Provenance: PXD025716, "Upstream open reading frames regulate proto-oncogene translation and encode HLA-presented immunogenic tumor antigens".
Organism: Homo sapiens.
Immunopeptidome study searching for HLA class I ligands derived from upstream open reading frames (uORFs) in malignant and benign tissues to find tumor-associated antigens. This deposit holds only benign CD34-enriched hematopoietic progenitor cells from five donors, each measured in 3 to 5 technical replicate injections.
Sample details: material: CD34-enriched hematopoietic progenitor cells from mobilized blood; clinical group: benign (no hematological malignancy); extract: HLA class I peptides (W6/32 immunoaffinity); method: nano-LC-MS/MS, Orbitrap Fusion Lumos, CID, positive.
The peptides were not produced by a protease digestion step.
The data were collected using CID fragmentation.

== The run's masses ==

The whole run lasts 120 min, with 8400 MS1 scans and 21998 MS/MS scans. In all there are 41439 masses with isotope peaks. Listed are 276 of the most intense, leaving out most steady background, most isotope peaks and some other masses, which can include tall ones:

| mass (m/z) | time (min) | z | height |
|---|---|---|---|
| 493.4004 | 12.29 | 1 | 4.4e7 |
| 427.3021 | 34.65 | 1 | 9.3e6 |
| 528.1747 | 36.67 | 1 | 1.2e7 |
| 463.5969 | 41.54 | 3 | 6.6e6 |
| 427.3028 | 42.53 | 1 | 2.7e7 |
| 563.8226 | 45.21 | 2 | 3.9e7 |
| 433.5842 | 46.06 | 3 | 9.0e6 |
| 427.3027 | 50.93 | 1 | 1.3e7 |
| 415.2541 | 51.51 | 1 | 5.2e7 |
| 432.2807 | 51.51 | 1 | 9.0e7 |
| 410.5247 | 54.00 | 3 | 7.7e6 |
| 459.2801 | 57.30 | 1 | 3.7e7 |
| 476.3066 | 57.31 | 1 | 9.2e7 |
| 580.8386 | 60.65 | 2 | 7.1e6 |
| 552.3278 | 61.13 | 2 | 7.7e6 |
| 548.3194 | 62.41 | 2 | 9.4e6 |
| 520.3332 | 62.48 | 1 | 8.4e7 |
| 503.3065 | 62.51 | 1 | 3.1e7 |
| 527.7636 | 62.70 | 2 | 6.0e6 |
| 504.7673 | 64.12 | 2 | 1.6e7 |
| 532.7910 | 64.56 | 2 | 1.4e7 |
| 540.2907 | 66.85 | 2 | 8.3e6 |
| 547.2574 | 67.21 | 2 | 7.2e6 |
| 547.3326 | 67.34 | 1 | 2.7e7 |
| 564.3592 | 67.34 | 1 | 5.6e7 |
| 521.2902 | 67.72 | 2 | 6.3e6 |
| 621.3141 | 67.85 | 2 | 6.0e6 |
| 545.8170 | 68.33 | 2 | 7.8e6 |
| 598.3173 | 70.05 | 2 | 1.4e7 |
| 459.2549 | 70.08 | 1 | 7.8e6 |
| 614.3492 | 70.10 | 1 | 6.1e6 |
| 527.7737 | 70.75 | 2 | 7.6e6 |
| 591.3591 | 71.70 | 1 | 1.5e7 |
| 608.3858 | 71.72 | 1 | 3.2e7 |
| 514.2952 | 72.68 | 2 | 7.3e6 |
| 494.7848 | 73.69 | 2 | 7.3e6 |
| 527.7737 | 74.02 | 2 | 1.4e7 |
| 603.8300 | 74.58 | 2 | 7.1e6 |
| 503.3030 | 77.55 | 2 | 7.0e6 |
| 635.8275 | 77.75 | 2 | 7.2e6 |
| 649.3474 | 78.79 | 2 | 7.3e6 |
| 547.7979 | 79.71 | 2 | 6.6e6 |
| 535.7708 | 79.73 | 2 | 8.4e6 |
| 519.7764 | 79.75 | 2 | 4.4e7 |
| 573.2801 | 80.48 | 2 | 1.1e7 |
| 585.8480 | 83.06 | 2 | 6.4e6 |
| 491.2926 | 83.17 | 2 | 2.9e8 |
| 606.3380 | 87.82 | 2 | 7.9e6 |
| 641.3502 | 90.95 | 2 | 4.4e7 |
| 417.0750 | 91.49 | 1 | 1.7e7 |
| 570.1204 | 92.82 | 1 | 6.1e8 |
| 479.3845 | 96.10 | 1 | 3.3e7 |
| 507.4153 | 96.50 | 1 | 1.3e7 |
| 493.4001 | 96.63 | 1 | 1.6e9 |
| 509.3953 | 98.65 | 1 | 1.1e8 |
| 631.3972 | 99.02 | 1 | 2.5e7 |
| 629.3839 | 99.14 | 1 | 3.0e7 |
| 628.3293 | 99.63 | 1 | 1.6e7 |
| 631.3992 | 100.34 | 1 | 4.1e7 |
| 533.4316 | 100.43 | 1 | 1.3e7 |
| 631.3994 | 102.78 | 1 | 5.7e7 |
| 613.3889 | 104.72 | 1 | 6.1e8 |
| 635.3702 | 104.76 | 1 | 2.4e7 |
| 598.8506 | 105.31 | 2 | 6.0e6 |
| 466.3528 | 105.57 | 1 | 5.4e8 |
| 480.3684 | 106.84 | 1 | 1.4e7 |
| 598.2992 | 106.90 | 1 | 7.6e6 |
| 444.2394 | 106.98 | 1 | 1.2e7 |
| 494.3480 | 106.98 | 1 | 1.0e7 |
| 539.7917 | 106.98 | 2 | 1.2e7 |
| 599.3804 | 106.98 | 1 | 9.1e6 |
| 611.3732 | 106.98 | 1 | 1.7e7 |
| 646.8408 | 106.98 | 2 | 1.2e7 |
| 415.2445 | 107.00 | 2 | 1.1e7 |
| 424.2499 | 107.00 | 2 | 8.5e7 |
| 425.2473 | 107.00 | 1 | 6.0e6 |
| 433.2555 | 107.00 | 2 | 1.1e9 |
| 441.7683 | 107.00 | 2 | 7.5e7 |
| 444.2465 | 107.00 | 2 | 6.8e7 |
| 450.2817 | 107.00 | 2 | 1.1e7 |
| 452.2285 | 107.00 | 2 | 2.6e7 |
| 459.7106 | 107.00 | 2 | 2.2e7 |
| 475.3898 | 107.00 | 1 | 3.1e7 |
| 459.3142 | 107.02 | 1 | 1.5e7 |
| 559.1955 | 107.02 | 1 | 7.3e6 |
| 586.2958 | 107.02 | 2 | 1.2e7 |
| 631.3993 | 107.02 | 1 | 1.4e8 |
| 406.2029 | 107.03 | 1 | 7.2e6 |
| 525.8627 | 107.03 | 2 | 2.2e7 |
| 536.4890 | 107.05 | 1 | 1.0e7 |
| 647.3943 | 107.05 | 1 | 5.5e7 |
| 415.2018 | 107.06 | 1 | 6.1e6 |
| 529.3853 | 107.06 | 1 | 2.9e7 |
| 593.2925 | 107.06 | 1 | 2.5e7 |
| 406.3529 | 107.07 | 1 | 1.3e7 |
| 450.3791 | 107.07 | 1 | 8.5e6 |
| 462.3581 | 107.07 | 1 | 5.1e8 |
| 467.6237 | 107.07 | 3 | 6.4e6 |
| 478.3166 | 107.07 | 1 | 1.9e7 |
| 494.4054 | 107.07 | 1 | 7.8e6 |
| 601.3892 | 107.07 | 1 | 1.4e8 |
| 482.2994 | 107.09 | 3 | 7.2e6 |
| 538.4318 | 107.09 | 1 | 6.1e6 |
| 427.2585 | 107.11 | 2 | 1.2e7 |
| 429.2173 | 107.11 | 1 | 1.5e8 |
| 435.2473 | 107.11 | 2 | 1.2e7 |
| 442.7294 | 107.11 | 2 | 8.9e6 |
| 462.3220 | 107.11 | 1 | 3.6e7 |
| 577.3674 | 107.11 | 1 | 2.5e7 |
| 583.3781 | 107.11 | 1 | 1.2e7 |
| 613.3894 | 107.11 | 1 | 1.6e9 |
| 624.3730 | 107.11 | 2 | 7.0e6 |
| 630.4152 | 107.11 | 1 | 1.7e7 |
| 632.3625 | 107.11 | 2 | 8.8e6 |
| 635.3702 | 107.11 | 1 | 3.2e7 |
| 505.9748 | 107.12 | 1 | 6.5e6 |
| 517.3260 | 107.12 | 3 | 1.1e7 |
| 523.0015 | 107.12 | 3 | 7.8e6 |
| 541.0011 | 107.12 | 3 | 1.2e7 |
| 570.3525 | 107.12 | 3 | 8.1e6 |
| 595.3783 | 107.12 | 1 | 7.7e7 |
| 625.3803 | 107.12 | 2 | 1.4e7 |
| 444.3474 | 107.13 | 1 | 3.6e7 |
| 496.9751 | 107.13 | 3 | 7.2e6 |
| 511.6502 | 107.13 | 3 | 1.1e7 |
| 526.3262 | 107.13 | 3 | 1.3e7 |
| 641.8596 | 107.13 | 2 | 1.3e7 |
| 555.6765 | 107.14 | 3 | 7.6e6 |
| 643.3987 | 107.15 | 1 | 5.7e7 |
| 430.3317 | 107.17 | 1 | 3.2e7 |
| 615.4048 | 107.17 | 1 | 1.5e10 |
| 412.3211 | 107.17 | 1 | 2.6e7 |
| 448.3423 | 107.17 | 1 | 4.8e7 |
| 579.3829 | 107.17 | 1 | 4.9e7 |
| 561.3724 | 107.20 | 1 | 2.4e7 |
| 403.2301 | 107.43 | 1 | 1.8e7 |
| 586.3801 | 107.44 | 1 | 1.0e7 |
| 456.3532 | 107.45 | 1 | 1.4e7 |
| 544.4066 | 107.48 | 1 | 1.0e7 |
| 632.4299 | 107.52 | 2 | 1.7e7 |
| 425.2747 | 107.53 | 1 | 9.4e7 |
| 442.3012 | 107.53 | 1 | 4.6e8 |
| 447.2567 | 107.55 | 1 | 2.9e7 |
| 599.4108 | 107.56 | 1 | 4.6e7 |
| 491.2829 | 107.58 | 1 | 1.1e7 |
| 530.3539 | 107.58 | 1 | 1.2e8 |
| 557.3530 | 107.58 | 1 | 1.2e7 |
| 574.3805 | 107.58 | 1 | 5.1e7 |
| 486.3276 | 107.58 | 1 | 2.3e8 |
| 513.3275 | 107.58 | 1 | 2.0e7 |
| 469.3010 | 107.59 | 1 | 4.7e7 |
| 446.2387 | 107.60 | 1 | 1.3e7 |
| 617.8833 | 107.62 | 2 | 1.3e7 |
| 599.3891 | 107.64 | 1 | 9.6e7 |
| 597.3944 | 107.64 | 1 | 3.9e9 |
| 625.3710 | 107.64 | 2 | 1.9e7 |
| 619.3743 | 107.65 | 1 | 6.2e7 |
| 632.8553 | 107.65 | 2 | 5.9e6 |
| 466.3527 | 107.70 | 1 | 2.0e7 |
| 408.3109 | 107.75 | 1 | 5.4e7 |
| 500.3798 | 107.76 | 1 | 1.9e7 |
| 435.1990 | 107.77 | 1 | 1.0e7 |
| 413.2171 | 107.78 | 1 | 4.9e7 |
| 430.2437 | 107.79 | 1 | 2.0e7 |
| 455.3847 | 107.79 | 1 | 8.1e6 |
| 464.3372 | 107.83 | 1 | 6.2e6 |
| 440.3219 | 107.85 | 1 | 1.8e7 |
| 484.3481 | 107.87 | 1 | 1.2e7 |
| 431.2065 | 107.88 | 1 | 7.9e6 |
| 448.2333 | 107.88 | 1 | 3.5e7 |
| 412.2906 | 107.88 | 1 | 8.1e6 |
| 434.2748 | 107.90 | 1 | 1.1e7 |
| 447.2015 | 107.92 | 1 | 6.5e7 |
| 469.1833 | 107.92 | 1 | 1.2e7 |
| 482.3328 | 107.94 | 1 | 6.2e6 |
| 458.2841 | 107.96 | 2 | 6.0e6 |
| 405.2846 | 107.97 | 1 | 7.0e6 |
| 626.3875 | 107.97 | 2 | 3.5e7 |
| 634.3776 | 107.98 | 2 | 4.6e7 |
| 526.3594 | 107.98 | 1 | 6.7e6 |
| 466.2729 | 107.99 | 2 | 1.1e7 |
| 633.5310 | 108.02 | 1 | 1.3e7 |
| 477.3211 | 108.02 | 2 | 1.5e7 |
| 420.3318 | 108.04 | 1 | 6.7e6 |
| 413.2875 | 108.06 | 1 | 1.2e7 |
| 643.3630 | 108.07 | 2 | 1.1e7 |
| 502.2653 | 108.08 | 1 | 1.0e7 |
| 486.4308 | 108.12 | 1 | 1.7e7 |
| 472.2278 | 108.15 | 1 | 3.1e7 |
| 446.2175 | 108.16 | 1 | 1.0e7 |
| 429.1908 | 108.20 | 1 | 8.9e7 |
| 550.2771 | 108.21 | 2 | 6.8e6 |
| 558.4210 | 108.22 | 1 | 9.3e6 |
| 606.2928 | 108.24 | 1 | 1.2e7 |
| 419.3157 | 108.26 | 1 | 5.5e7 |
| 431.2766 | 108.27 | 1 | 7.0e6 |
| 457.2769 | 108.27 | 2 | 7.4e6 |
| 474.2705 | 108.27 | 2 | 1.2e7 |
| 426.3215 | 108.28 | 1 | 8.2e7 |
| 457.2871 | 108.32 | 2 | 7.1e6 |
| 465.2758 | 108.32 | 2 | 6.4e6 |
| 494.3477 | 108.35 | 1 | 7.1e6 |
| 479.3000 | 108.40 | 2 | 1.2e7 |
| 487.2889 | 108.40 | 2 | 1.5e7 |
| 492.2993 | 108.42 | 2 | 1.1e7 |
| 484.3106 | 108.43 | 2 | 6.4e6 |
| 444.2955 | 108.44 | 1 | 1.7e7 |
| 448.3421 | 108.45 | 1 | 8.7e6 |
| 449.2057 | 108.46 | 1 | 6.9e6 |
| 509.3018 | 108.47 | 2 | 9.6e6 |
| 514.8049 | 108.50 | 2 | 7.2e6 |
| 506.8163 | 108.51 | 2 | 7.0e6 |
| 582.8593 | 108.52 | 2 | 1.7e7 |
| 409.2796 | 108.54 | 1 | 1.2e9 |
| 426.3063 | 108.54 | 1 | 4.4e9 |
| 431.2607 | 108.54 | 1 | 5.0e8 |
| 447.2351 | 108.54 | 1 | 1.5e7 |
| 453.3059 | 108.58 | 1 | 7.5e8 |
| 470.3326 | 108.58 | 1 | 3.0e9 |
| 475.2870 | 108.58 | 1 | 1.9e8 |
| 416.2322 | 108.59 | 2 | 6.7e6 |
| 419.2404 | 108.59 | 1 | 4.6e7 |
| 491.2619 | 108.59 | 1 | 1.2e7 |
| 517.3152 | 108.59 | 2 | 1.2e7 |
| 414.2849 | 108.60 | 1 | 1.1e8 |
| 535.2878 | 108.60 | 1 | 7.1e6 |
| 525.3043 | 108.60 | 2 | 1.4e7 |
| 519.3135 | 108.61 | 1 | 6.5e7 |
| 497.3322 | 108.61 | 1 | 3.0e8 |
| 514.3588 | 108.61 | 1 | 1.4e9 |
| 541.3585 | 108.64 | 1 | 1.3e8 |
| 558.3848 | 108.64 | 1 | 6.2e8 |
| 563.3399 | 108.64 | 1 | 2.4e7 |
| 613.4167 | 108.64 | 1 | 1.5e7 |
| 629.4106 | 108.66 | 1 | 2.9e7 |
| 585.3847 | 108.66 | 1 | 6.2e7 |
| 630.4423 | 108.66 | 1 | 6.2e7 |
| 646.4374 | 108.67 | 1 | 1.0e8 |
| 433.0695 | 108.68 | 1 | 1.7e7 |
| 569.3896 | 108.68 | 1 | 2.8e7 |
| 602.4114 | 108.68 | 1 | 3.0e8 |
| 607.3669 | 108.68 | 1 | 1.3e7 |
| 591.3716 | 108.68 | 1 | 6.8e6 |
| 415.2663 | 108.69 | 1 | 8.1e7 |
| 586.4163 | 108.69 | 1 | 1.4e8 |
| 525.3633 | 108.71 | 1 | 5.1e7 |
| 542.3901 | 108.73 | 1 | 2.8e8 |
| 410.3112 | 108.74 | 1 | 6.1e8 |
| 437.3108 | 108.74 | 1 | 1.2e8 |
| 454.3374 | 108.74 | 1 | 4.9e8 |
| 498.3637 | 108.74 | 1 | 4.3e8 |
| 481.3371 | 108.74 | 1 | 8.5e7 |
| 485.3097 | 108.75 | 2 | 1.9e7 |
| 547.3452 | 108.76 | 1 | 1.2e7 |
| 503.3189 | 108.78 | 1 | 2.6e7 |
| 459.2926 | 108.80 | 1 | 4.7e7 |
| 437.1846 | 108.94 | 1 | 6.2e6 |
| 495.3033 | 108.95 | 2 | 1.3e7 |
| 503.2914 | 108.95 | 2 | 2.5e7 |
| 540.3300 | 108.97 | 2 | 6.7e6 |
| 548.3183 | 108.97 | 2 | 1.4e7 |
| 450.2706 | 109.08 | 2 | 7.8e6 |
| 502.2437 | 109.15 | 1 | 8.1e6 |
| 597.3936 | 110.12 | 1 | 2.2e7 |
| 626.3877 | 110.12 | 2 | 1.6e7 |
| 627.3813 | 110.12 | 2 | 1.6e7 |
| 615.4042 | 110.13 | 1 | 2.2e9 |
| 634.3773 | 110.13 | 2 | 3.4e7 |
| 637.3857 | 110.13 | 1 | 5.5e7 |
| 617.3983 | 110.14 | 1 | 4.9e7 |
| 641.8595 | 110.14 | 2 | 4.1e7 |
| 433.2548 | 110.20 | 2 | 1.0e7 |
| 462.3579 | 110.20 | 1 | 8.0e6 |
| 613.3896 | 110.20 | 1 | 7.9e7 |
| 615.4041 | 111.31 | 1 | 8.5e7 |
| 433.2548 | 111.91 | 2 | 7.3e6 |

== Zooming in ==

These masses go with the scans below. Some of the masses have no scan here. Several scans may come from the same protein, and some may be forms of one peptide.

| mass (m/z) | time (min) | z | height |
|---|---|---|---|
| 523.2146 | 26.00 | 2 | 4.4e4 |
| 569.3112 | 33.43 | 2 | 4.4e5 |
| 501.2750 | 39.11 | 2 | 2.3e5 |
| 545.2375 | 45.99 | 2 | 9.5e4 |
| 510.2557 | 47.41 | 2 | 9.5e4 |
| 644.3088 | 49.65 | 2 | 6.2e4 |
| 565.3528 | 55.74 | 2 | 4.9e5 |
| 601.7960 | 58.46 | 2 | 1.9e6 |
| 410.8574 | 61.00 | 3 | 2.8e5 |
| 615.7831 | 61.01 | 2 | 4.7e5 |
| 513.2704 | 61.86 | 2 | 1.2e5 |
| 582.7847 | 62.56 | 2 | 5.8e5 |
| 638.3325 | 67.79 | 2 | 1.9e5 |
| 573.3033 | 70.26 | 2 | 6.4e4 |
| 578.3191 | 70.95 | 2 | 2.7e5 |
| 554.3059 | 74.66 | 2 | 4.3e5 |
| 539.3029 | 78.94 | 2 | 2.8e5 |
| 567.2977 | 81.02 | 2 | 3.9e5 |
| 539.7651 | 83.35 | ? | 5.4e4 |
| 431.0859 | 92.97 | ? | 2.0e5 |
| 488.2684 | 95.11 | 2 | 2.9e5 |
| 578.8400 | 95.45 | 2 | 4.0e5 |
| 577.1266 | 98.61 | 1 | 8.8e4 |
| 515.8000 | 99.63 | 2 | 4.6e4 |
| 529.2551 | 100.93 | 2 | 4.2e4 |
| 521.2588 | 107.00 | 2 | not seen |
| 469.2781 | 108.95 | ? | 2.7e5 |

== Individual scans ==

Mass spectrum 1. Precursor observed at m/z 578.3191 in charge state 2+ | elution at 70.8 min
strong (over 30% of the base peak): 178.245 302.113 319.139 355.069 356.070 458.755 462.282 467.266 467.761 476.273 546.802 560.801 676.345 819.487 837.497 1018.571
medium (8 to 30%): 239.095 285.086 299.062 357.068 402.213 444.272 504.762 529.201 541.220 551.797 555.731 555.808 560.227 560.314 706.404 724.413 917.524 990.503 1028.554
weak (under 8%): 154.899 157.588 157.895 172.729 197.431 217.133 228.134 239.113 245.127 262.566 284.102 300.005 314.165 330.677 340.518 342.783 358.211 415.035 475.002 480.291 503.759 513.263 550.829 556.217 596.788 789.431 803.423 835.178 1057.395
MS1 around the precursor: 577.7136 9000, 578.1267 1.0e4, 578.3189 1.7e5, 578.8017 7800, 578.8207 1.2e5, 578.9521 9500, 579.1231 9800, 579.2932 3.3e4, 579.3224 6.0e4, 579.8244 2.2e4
Candidate sequences: {"HTKIPFINW": 0.99}
Protein: Proteolipid protein 2 (PLP2, Q04941)
Ion assignments: 676.345 (y5); 819.487 (b7-H2O); 467.761 (b8-NH3^2); 837.497 (b7); 319.139 (y2); 467.266 (b8-H2O^2); 462.282 (b4-H2O); 476.273 (b8^2); 302.113 (y2-NH3); 1018.571 (y8); 917.524 (y7); 724.413 (b6); 706.404 (b6-H2O); 560.314 (b5-NH3); 480.291 (b4); 245.127 (internal PF); 358.211 (internal IPF); 789.431 (y6); 228.134 (internal IN); 239.113 (b2); 217.133 (internal PF-CO)

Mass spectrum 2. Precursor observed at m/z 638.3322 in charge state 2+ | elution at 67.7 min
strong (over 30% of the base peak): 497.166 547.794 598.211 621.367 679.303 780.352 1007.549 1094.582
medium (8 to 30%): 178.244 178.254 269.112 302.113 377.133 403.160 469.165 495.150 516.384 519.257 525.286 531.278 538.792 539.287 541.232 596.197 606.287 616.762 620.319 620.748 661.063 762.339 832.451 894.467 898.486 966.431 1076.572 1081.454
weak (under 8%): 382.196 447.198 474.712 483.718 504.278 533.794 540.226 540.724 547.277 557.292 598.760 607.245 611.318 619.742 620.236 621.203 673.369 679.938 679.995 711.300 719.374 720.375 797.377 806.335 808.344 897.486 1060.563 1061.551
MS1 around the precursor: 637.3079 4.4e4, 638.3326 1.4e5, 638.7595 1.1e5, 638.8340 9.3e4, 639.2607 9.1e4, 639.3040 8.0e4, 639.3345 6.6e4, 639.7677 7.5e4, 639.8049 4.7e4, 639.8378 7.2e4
Candidate sequences: {"NTEVLLSHLSY": 0.99}
Protein: Friend leukemia integration 1 transcription factor (FLI1, Q01543)
Ion assignments: 1094.582 (b10); 547.794 (b10^2); 1007.549 (b9); 538.792 (b10-H2O^2); 606.287 (y5); 269.112 (y2); 894.467 (b8); 1076.572 (b10-H2O); 519.257 (y4); 832.451 (y7); 557.292 (b5); 504.278 (b9^2); 1060.563 (y9); 719.374 (y6); 382.196 (y3)

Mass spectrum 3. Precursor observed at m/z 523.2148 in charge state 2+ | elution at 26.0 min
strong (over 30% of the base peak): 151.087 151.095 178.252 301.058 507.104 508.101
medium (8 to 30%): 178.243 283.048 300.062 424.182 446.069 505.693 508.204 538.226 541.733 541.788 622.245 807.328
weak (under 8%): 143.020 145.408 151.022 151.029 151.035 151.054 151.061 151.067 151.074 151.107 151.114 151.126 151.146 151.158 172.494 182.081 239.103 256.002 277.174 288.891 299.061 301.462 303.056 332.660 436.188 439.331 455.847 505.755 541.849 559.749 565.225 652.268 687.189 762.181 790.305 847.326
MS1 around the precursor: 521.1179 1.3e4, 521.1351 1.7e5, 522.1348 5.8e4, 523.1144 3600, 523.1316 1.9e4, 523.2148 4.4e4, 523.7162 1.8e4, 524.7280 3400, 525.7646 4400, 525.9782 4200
Candidate sequences: {"YTENGGGQGY": 0.99}
Protein: Hematopoietic progenitor cell antigen CD34 (CD34, P28906)
Ion assignments: 424.182 (y4); 538.226 (y6); 807.328 (b8); 622.245 (b6); 508.204 (b4); 652.268 (y7); 182.081 (y1); 239.103 (y2); 790.305 (b8-NH3); 565.225 (b5); 847.326 (b9-NH3)

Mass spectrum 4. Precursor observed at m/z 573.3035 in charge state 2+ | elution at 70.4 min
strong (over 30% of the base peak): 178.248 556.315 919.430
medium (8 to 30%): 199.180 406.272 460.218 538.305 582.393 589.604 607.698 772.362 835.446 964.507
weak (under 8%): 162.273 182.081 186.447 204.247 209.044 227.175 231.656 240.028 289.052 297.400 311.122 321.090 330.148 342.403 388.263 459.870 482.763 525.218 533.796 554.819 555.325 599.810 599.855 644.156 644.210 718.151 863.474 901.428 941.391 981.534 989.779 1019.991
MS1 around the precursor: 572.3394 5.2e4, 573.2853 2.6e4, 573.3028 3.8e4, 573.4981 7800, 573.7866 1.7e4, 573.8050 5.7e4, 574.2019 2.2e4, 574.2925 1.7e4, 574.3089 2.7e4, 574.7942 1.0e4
Candidate sequences: {"IIFGERFTY": 0.99}
Protein: Vitamin D 25-hydroxylase (CYP2R1, Q6VVX0)
Ion assignments: 919.430 (y7); 199.180 (a2); 772.362 (y6); 460.218 (y7^2); 901.428 (y7-H2O); 482.763 (b8^2); 863.474 (b7); 182.081 (y1); 227.175 (b2)

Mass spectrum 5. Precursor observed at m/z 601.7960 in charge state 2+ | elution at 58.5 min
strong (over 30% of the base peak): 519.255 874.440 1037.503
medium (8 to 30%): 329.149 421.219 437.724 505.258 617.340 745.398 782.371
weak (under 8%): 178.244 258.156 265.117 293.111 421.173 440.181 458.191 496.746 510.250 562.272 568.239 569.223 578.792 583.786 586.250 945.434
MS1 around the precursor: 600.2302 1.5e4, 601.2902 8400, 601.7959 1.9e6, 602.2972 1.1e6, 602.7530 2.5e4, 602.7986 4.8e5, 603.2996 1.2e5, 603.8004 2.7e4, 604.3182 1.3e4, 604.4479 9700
Candidate sequences: {"RTYPVQEYF": 0.99}
Protein: ATP-dependent RNA helicase A (DHX9, Q08211)
Ion assignments: 519.255 (b8^2); 874.440 (b7); 1037.503 (b8); 421.219 (b3); 745.398 (b6); 782.371 (y6); 329.149 (y2); 617.340 (b5); 437.724 (b7^2); 510.250 (b8-H2O^2); 458.191 (y3); 440.181 (y3-H2O); 586.250 (y4); 568.239 (y4-H2O); 945.434 (y7); 569.223 (y4-NH3); 258.156 (b2); 293.111 (internal EY); 421.173 (internal QEY); 265.117 (internal TY)

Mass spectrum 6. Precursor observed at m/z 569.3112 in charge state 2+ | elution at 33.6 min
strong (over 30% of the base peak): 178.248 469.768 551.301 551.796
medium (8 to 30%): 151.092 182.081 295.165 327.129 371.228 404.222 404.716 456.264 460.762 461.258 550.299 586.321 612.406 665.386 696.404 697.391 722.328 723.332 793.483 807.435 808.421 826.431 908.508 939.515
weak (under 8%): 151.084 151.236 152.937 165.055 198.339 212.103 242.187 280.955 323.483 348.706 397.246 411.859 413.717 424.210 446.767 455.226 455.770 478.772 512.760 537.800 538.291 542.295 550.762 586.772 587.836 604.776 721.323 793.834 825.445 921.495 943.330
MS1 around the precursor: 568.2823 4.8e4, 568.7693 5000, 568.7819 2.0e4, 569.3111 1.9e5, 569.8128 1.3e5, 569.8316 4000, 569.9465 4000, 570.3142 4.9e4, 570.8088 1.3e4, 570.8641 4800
Candidate sequences: {"QTDKLKELY": 0.99}
Protein: Signal recognition particle subunit SRP72 (SRP72, O76094)
Ion assignments: 469.768 (b8-H2O^2); 939.515 (b8-NH3); 295.165 (y2); 697.391 (b6-NH3); 665.386 (y5); 696.404 (b6-H2O); 826.431 (b7-NH3); 327.129 (b3-H2O); 793.483 (y6); 182.081 (y1); 908.508 (y7); 586.321 (b5); 371.228 (internal LKE); 478.772 (b8^2); 348.706 (b6-H2O^2); 825.445 (b7-H2O); 455.226 (b4-H2O); 413.717 (b7-NH3^2); 397.246 (y6^2); 424.210 (y3); 212.103 (b2-H2O)

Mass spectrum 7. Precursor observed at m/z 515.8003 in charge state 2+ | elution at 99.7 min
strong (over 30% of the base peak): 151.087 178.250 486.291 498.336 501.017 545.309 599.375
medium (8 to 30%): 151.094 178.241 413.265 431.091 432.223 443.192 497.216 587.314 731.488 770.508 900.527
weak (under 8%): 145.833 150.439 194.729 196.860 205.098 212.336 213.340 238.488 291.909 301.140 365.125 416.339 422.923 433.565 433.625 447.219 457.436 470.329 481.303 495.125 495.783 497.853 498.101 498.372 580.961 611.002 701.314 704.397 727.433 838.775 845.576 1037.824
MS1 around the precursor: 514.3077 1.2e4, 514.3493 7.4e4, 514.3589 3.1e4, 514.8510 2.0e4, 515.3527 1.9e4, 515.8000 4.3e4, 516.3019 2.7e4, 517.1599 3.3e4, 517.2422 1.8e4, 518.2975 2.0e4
Candidate sequences: {"STALLLQVW": 0.98}
Protein: Inversin (INVS, Q9Y283)
Ion assignments: 545.309 (y4); 486.291 (b5); 599.375 (b6); 432.223 (y3); 205.098 (y1); 727.433 (b7)

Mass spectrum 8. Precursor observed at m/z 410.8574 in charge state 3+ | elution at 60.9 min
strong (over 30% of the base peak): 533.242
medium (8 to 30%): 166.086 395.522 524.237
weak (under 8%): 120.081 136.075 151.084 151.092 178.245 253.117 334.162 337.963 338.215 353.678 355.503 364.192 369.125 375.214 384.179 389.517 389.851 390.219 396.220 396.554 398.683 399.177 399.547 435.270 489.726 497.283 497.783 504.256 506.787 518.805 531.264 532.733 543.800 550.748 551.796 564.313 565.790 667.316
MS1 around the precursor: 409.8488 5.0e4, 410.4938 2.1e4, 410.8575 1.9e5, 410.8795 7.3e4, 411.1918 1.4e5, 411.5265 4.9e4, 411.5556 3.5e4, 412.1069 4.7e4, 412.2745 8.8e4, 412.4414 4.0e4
Candidate sequences: {"KSEFWHYSF": 0.90}
Protein: Membrane progestin receptor alpha (PAQR7, Q86WK9)
Ion assignments: 533.242 (b8^2); 524.237 (b8-H2O^2); 166.086 (y1); 489.726 (b7^2); 120.081 (imm. F); 136.075 (imm. Y); 253.117 (y2)

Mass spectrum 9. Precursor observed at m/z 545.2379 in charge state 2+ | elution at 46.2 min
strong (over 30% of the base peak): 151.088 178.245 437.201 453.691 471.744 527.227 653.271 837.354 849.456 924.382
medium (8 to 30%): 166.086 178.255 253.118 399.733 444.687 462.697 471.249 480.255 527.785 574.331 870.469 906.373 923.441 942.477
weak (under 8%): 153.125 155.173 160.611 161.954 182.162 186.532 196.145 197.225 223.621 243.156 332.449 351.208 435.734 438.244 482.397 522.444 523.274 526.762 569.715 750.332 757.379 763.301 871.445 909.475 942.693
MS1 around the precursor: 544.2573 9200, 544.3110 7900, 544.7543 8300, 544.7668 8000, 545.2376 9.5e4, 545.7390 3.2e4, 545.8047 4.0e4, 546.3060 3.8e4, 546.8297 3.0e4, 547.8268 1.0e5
Candidate sequences: {"RM[Oxidation]FSDPSSF": 0.99}
Protein: Zinc finger protein 668 (ZNF668, Q96K58)
Ion assignments: 653.271 (b5); 453.691 (b8-H2O^2); 437.201 (y4); 924.382 (b8); 837.354 (b7); 462.697 (b8^2); 253.118 (y2); 906.373 (b8-H2O); 166.086 (y1)

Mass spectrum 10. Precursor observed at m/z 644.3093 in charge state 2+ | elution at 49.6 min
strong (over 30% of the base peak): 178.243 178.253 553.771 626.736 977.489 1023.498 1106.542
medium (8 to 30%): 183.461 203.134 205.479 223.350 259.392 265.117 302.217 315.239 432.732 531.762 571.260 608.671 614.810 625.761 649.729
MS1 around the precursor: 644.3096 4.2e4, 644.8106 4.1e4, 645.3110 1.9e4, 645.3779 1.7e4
Candidate sequences: {"YTADGKEVLEY": 0.80}
Protein: Trafficking protein particle complex subunit 4 (TRAPPC4, Q9Y296), if the peptide is right
Ion assignments: 553.771 (b10^2); 1023.498 (y9); 1106.542 (b10); 977.489 (b9); 265.117 (b2)

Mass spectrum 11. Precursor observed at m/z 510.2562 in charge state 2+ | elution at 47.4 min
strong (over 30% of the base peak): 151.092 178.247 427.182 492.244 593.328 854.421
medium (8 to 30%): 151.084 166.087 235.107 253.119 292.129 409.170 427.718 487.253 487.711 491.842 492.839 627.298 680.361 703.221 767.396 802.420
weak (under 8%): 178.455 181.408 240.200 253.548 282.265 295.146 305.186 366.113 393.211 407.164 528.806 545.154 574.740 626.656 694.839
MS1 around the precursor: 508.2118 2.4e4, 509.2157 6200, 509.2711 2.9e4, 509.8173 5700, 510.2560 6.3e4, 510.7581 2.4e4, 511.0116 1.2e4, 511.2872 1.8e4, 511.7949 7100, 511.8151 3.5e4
Candidate sequences: {"KTYSLSSSF": 0.99}
Protein: Cyclin-T1 (CCNT1, O60563)
Ion assignments: 593.328 (b5); 854.421 (b8); 427.182 (y4); 680.361 (b6); 166.087 (y1); 627.298 (y6); 767.396 (b7); 253.119 (y2); 409.170 (y4-H2O); 427.718 (b8^2); 235.107 (y2-H2O); 393.211 (b3)

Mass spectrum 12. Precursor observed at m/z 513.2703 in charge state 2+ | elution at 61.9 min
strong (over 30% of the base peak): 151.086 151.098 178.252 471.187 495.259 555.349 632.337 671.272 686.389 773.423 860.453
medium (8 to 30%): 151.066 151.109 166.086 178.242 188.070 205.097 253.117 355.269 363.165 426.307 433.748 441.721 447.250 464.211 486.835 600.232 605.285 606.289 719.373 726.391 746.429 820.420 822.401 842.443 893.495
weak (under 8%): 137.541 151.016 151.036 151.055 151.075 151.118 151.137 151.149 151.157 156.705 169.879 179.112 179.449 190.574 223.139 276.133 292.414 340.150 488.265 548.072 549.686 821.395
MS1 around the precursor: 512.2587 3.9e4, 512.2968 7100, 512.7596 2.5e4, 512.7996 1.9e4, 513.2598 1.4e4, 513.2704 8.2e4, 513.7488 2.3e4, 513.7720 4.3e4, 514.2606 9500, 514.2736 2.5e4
Candidate sequences: {"KLLAEMSSF": 0.99}
Protein: Apoptosis inhibitor 5 (API5, Q9BZZ5)
Ion assignments: 860.453 (b8); 555.349 (b5); 471.187 (y4); 773.423 (b7); 671.272 (y6); 686.389 (b6); 253.117 (y2); 166.086 (y1); 426.307 (b4); 600.232 (y5); 355.269 (b3); 842.443 (b8-H2O); 340.150 (y3)

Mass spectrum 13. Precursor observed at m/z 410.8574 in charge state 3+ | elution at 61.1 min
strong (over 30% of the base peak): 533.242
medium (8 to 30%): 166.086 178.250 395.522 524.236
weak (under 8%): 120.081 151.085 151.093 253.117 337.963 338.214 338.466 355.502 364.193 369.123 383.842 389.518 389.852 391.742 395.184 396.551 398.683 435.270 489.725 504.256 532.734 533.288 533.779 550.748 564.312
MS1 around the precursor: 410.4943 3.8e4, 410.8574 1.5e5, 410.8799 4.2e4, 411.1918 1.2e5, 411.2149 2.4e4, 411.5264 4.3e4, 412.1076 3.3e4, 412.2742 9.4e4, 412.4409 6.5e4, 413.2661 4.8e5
The same precursor as scan 8 and at about the same time. Recurring here: that scan's b7^2, b8^2, y1 and y2.
Candidate sequences: {"KSEFWHYSF": 0.90}
Protein: Membrane progestin receptor alpha (PAQR7, Q86WK9)
Ion assignments: 533.242 (b8^2); 166.086 (y1); 524.236 (b8-H2O^2); 120.081 (imm. F); 489.725 (b7^2); 253.117 (y2)

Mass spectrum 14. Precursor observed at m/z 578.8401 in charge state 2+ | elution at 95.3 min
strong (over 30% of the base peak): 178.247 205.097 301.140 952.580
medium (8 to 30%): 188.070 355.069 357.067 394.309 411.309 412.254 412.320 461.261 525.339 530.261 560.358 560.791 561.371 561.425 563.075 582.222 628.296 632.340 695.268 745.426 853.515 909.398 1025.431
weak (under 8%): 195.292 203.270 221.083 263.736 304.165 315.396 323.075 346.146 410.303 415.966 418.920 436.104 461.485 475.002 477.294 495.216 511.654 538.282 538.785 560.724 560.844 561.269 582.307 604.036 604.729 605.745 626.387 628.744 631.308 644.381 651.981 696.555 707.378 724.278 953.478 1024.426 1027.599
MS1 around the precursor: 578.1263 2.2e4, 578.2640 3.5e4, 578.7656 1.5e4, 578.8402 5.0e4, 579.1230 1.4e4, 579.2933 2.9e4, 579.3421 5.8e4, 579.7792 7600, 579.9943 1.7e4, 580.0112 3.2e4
Candidate sequences: {"AVAAVLTQVVW": 0.99}
Protein: Sigma non-opioid intracellular receptor 1 (SIGMAR1, Q99720)
Ion assignments: 952.580 (b10); 205.097 (y1); 745.426 (y6); 525.339 (b6); 632.340 (y5); 412.254 (b5); 853.515 (b9); 626.387 (b7); 304.165 (y2)

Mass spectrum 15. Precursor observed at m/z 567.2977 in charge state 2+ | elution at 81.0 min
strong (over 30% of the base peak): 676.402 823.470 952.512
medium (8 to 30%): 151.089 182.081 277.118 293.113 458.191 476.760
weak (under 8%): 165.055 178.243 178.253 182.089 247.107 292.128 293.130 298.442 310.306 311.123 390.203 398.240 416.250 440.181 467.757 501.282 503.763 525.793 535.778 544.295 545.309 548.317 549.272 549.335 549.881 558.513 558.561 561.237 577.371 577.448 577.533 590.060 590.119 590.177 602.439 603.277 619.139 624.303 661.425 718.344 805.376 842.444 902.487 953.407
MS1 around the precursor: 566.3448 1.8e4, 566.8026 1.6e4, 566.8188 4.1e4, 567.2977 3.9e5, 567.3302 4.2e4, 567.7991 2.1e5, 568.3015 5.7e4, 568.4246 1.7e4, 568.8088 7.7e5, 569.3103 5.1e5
Candidate sequences: {"KSLSFLFEY": 0.99}
Protein: Splicing factor 3B subunit 1 (SF3B1, O75533)
Ion assignments: 952.512 (b8); 823.470 (b7); 676.402 (b6); 293.113 (y2-H2O); 458.191 (y3); 182.081 (y1); 476.760 (b8^2); 277.118 (internal FE); 311.123 (y2); 545.309 (b5-H2O); 805.376 (y6); 718.344 (y5); 416.250 (b4); 467.757 (b8-H2O^2); 398.240 (b4-H2O); 390.203 (internal LFE); 440.181 (y3-H2O)

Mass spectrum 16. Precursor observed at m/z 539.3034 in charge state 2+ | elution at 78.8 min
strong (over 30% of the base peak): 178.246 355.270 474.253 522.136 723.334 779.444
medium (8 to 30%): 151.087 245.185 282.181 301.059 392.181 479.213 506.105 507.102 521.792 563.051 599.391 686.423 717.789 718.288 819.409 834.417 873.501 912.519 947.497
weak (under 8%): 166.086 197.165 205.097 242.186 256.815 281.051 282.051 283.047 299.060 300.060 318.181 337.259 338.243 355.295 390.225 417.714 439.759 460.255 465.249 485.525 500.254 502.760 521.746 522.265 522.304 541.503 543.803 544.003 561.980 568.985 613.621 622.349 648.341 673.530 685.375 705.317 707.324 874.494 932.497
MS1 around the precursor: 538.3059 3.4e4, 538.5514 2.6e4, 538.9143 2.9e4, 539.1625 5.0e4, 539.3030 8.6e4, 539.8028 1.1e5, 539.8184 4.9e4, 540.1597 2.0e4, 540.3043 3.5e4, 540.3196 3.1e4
Candidate sequences: {"KILPFSPEF": 0.99}
Protein: tRNA (guanosine(18)-2'-O)-methyltransferase TARBP1 (TARBP1, Q13395)
Ion assignments: 723.334 (y6); 355.270 (b3); 686.423 (b6); 392.181 (y3); 912.519 (b8); 599.391 (b5); 479.213 (y4); 166.086 (y1); 338.243 (b3-NH3); 337.259 (b3-H2O); 242.186 (b2)

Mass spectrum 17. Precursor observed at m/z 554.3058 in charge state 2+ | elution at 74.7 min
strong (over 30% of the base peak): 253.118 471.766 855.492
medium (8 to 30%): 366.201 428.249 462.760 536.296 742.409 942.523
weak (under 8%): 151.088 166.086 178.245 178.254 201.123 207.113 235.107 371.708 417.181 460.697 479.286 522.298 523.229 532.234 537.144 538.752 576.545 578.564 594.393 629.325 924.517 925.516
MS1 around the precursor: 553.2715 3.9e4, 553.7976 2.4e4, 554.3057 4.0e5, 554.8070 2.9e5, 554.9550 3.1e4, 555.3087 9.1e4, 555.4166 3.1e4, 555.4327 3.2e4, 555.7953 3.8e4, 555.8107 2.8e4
Candidate sequences: {"RTIEEIISF": 0.99}
Protein: Volume-regulated anion channel subunit LRRC8D (LRRC8D, Q7L1W4)
Ion assignments: 855.492 (b7); 253.118 (y2); 471.766 (b8^2); 942.523 (b8); 742.409 (b6); 366.201 (y3); 428.249 (b7^2); 462.760 (b8-H2O^2); 166.086 (y1); 629.325 (b5); 479.286 (y4); 924.517 (b8-H2O); 235.107 (y2-H2O); 371.708 (b6^2); 201.123 (internal IS)

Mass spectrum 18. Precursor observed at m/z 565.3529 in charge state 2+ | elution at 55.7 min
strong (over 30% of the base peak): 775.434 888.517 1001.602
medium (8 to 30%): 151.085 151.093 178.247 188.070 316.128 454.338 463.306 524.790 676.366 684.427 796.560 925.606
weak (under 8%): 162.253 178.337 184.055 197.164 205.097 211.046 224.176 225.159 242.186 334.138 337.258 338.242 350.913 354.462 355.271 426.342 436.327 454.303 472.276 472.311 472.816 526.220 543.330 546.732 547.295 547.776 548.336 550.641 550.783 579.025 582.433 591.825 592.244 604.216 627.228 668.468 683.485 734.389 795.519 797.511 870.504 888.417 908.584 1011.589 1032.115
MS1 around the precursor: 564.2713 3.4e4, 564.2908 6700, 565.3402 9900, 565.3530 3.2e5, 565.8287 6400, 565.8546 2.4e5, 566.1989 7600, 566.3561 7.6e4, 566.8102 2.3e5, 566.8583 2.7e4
Candidate sequences: {"KILVKTLEW": 0.99}
Protein: Glycerol-3-phosphate acyltransferase 3 (GPAT3, Q53EU6)
Ion assignments: 888.517 (y7); 1001.602 (y8); 775.434 (y6); 925.606 (b8); 676.366 (y5); 796.560 (b7); 316.128 (y2-H2O); 454.338 (b4); 463.306 (b8^2); 908.584 (b8-NH3); 582.433 (b5); 242.186 (b2); 205.097 (y1); 355.271 (b3); 472.276 (internal KTLE); 683.485 (b6); 426.342 (a4); 454.303 (b8-H2O^2); 338.242 (b3-NH3); 225.159 (b2-NH3); 870.504 (y7-H2O); 436.327 (b4-H2O); 337.258 (b3-H2O); 224.176 (b2-H2O); 334.138 (y2)

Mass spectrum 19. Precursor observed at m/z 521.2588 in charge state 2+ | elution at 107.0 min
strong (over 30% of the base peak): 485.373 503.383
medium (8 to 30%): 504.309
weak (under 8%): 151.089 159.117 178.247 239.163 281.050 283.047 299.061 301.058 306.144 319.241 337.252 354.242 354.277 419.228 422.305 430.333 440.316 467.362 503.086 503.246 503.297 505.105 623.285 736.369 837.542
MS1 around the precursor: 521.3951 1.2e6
Candidate sequences: {"GSMFSLITW": 0.60, "YAALSLSETS": 0.10}
Different peptides fit this precursor.
Protein: Tyrosyl-DNA phosphodiesterase 2 (TDP2, O95551), if the peptide is right
Ion assignments, taking the likeliest candidate: 623.285 (b6); 419.228 (y3); 736.369 (b7); 306.144 (y2)

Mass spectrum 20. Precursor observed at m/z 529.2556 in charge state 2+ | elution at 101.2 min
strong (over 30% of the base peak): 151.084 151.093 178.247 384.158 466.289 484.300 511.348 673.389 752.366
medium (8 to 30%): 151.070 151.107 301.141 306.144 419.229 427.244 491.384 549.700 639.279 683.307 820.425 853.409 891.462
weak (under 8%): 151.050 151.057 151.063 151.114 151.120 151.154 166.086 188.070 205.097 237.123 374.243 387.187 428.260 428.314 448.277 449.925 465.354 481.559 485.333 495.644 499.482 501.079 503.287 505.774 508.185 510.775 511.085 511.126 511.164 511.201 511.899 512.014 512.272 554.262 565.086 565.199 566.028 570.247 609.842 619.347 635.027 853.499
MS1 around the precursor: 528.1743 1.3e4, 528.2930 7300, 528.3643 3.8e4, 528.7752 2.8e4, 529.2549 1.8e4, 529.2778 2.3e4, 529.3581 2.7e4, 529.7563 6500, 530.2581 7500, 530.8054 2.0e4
Candidate sequences: {"GSM[Oxidation]FSLITW": 0.90}
Protein: Tyrosyl-DNA phosphodiesterase 2 (TDP2, O95551)
Ion assignments: 752.366 (b7); 306.144 (y2); 639.279 (b6); 419.229 (y3); 853.409 (b8); 508.185 (b5-H2O); 619.347 (y5); 205.097 (y1)
Probably co-isolated: IIFEGIM[Oxidation]AF (2+), giving 166.086 (y1); 237.123 (y2); 374.243 (b3); 384.158 (y3); 503.287 (b4); 554.262 (y5); 673.389 (b6); 683.307 (y6); 820.425 (b7); 891.462 (b8)

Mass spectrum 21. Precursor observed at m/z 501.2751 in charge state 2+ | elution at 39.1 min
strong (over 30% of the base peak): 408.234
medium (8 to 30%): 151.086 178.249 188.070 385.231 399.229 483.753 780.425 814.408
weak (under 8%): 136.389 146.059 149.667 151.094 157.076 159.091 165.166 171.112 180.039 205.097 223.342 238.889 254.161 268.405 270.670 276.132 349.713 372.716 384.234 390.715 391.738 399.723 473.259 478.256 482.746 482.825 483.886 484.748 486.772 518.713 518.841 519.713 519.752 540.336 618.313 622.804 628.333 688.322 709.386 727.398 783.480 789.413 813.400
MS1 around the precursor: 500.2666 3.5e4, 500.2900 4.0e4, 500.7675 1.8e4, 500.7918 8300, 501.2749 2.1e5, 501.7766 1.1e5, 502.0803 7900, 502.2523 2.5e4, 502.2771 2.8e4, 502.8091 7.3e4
Candidate sequences: {"AVGRRWAW": 0.99}
Protein: Sigma non-opioid intracellular receptor 1 (SIGMAR1, Q99720)
Ion assignments: 814.408 (y6-NH3); 780.425 (b7-NH3); 399.229 (b7^2); 390.715 (b7-NH3^2); 709.386 (b6-NH3); 540.336 (b5); 205.097 (y1); 618.313 (y4); 270.670 (b5^2); 171.112 (b2); 384.234 (b4); 276.132 (y2); 159.091 (imm. W)

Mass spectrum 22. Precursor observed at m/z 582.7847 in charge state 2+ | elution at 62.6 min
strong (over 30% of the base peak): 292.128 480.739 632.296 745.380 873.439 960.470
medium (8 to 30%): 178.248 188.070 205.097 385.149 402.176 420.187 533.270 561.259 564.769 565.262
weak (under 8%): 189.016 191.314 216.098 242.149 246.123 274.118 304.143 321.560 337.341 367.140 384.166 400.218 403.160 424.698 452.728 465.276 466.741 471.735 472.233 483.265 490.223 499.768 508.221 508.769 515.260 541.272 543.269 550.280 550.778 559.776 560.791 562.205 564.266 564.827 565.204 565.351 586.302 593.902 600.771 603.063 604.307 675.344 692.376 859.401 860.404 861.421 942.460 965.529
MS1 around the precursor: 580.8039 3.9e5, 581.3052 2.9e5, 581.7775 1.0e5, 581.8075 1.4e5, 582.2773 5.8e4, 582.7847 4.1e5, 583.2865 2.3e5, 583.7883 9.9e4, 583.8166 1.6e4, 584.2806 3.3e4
Candidate sequences: {"RM[Oxidation]WAAIQSW": 0.99}
Protein: Protein zer-1 homolog (ZER1, Q7Z7L7)
Ion assignments: 745.380 (b6); 873.439 (b7); 292.128 (y2); 960.470 (b8); 632.296 (b5); 480.739 (b8^2); 420.187 (y3); 402.176 (y3-H2O); 205.097 (y1); 561.259 (b4); 533.270 (y4); 604.307 (y5); 490.223 (b3); 403.160 (y3-NH3); 675.344 (y6); 472.233 (b8-H2O^2+i); 304.143 (b2); 515.260 (y4-H2O); 471.735 (b8-H2O^2); 942.460 (b8-H2O); 861.421 (y7); 274.118 (y2-H2O); 242.149 (internal IQ); 400.218 (internal AIQS); 586.302 (y5-H2O); 216.098 (internal QS)

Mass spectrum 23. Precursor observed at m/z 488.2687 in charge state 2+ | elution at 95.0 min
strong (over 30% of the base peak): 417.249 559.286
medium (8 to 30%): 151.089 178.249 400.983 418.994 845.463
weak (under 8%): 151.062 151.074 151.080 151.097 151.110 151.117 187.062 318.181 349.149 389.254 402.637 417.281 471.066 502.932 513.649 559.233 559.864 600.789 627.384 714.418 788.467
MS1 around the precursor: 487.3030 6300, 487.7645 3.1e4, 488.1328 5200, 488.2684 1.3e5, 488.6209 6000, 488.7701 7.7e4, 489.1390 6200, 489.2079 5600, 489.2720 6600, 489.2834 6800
Candidate sequences: {"VAFVPISGW": 0.98}
Protein: Elongation factor 1-alpha 1 (EEF1A1, P68104) (or a close relative)
Ion assignments: 559.286 (y5); 417.249 (b4); 389.254 (a4); 627.384 (b6); 349.149 (y3); 318.181 (b3); 714.418 (b7)

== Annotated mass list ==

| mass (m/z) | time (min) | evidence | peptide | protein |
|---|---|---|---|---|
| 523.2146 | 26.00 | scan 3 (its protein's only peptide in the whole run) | YTENGGGQGY | CD34 (rests on one peptide) |
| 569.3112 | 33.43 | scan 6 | QTDKLKELY | SRP72 |
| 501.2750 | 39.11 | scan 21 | AVGRRWAW | SIGMAR1 |
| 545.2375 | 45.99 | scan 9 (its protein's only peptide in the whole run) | RM[Oxidation]FSDPSSF | ZNF668 (rests on one peptide) |
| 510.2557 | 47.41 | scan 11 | KTYSLSSSF | CCNT1 |
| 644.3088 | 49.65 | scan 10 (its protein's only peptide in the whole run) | YTADGKEVLEY (uncertain) | TRAPPC4, if the peptide is right (rests on one peptide) |
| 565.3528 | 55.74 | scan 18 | KILVKTLEW | GPAT3 |
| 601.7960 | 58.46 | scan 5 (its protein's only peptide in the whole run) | RTYPVQEYF | DHX9 (rests on one peptide) |
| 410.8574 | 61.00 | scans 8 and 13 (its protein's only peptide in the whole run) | KSEFWHYSF | PAQR7 (rests on one peptide) |
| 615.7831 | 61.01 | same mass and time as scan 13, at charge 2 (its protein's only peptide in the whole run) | KSEFWHYSF | PAQR7 (rests on one peptide) |
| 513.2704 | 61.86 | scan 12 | KLLAEMSSF | API5 |
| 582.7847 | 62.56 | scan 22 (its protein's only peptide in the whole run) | RM[Oxidation]WAAIQSW | ZER1 (rests on one peptide) |
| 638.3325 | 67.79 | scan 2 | NTEVLLSHLSY | FLI1 |
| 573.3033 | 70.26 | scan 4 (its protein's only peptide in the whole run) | IIFGERFTY | CYP2R1 (rests on one peptide) |
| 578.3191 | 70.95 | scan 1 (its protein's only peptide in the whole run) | HTKIPFINW | PLP2 (rests on one peptide) |
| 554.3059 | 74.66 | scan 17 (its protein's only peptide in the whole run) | RTIEEIISF | LRRC8D (rests on one peptide) |
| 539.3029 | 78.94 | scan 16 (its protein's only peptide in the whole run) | KILPFSPEF | TARBP1 (rests on one peptide) |
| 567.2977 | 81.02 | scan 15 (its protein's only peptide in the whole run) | KSLSFLFEY | SF3B1 (rests on one peptide) |
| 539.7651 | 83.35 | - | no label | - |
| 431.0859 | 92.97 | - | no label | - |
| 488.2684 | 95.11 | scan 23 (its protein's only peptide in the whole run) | VAFVPISGW | EEF1A1 (or a close relative) (rests on one peptide) |
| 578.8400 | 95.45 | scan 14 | AVAAVLTQVVW | SIGMAR1 |
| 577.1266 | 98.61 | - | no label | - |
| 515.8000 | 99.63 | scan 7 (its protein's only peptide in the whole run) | STALLLQVW | INVS (rests on one peptide) |
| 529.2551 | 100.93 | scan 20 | GSM[Oxidation]FSLITW | TDP2 |
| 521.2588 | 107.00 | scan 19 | GSMFSLITW (uncertain) | TDP2, if the peptide is right |
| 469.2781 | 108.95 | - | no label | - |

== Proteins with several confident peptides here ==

- Scans 14 and 21: 2 peptides of Sigma non-opioid intracellular receptor 1 (SIGMAR1, Q99720). These scans cover residues 4-11 and 17-27 of its 223 residues.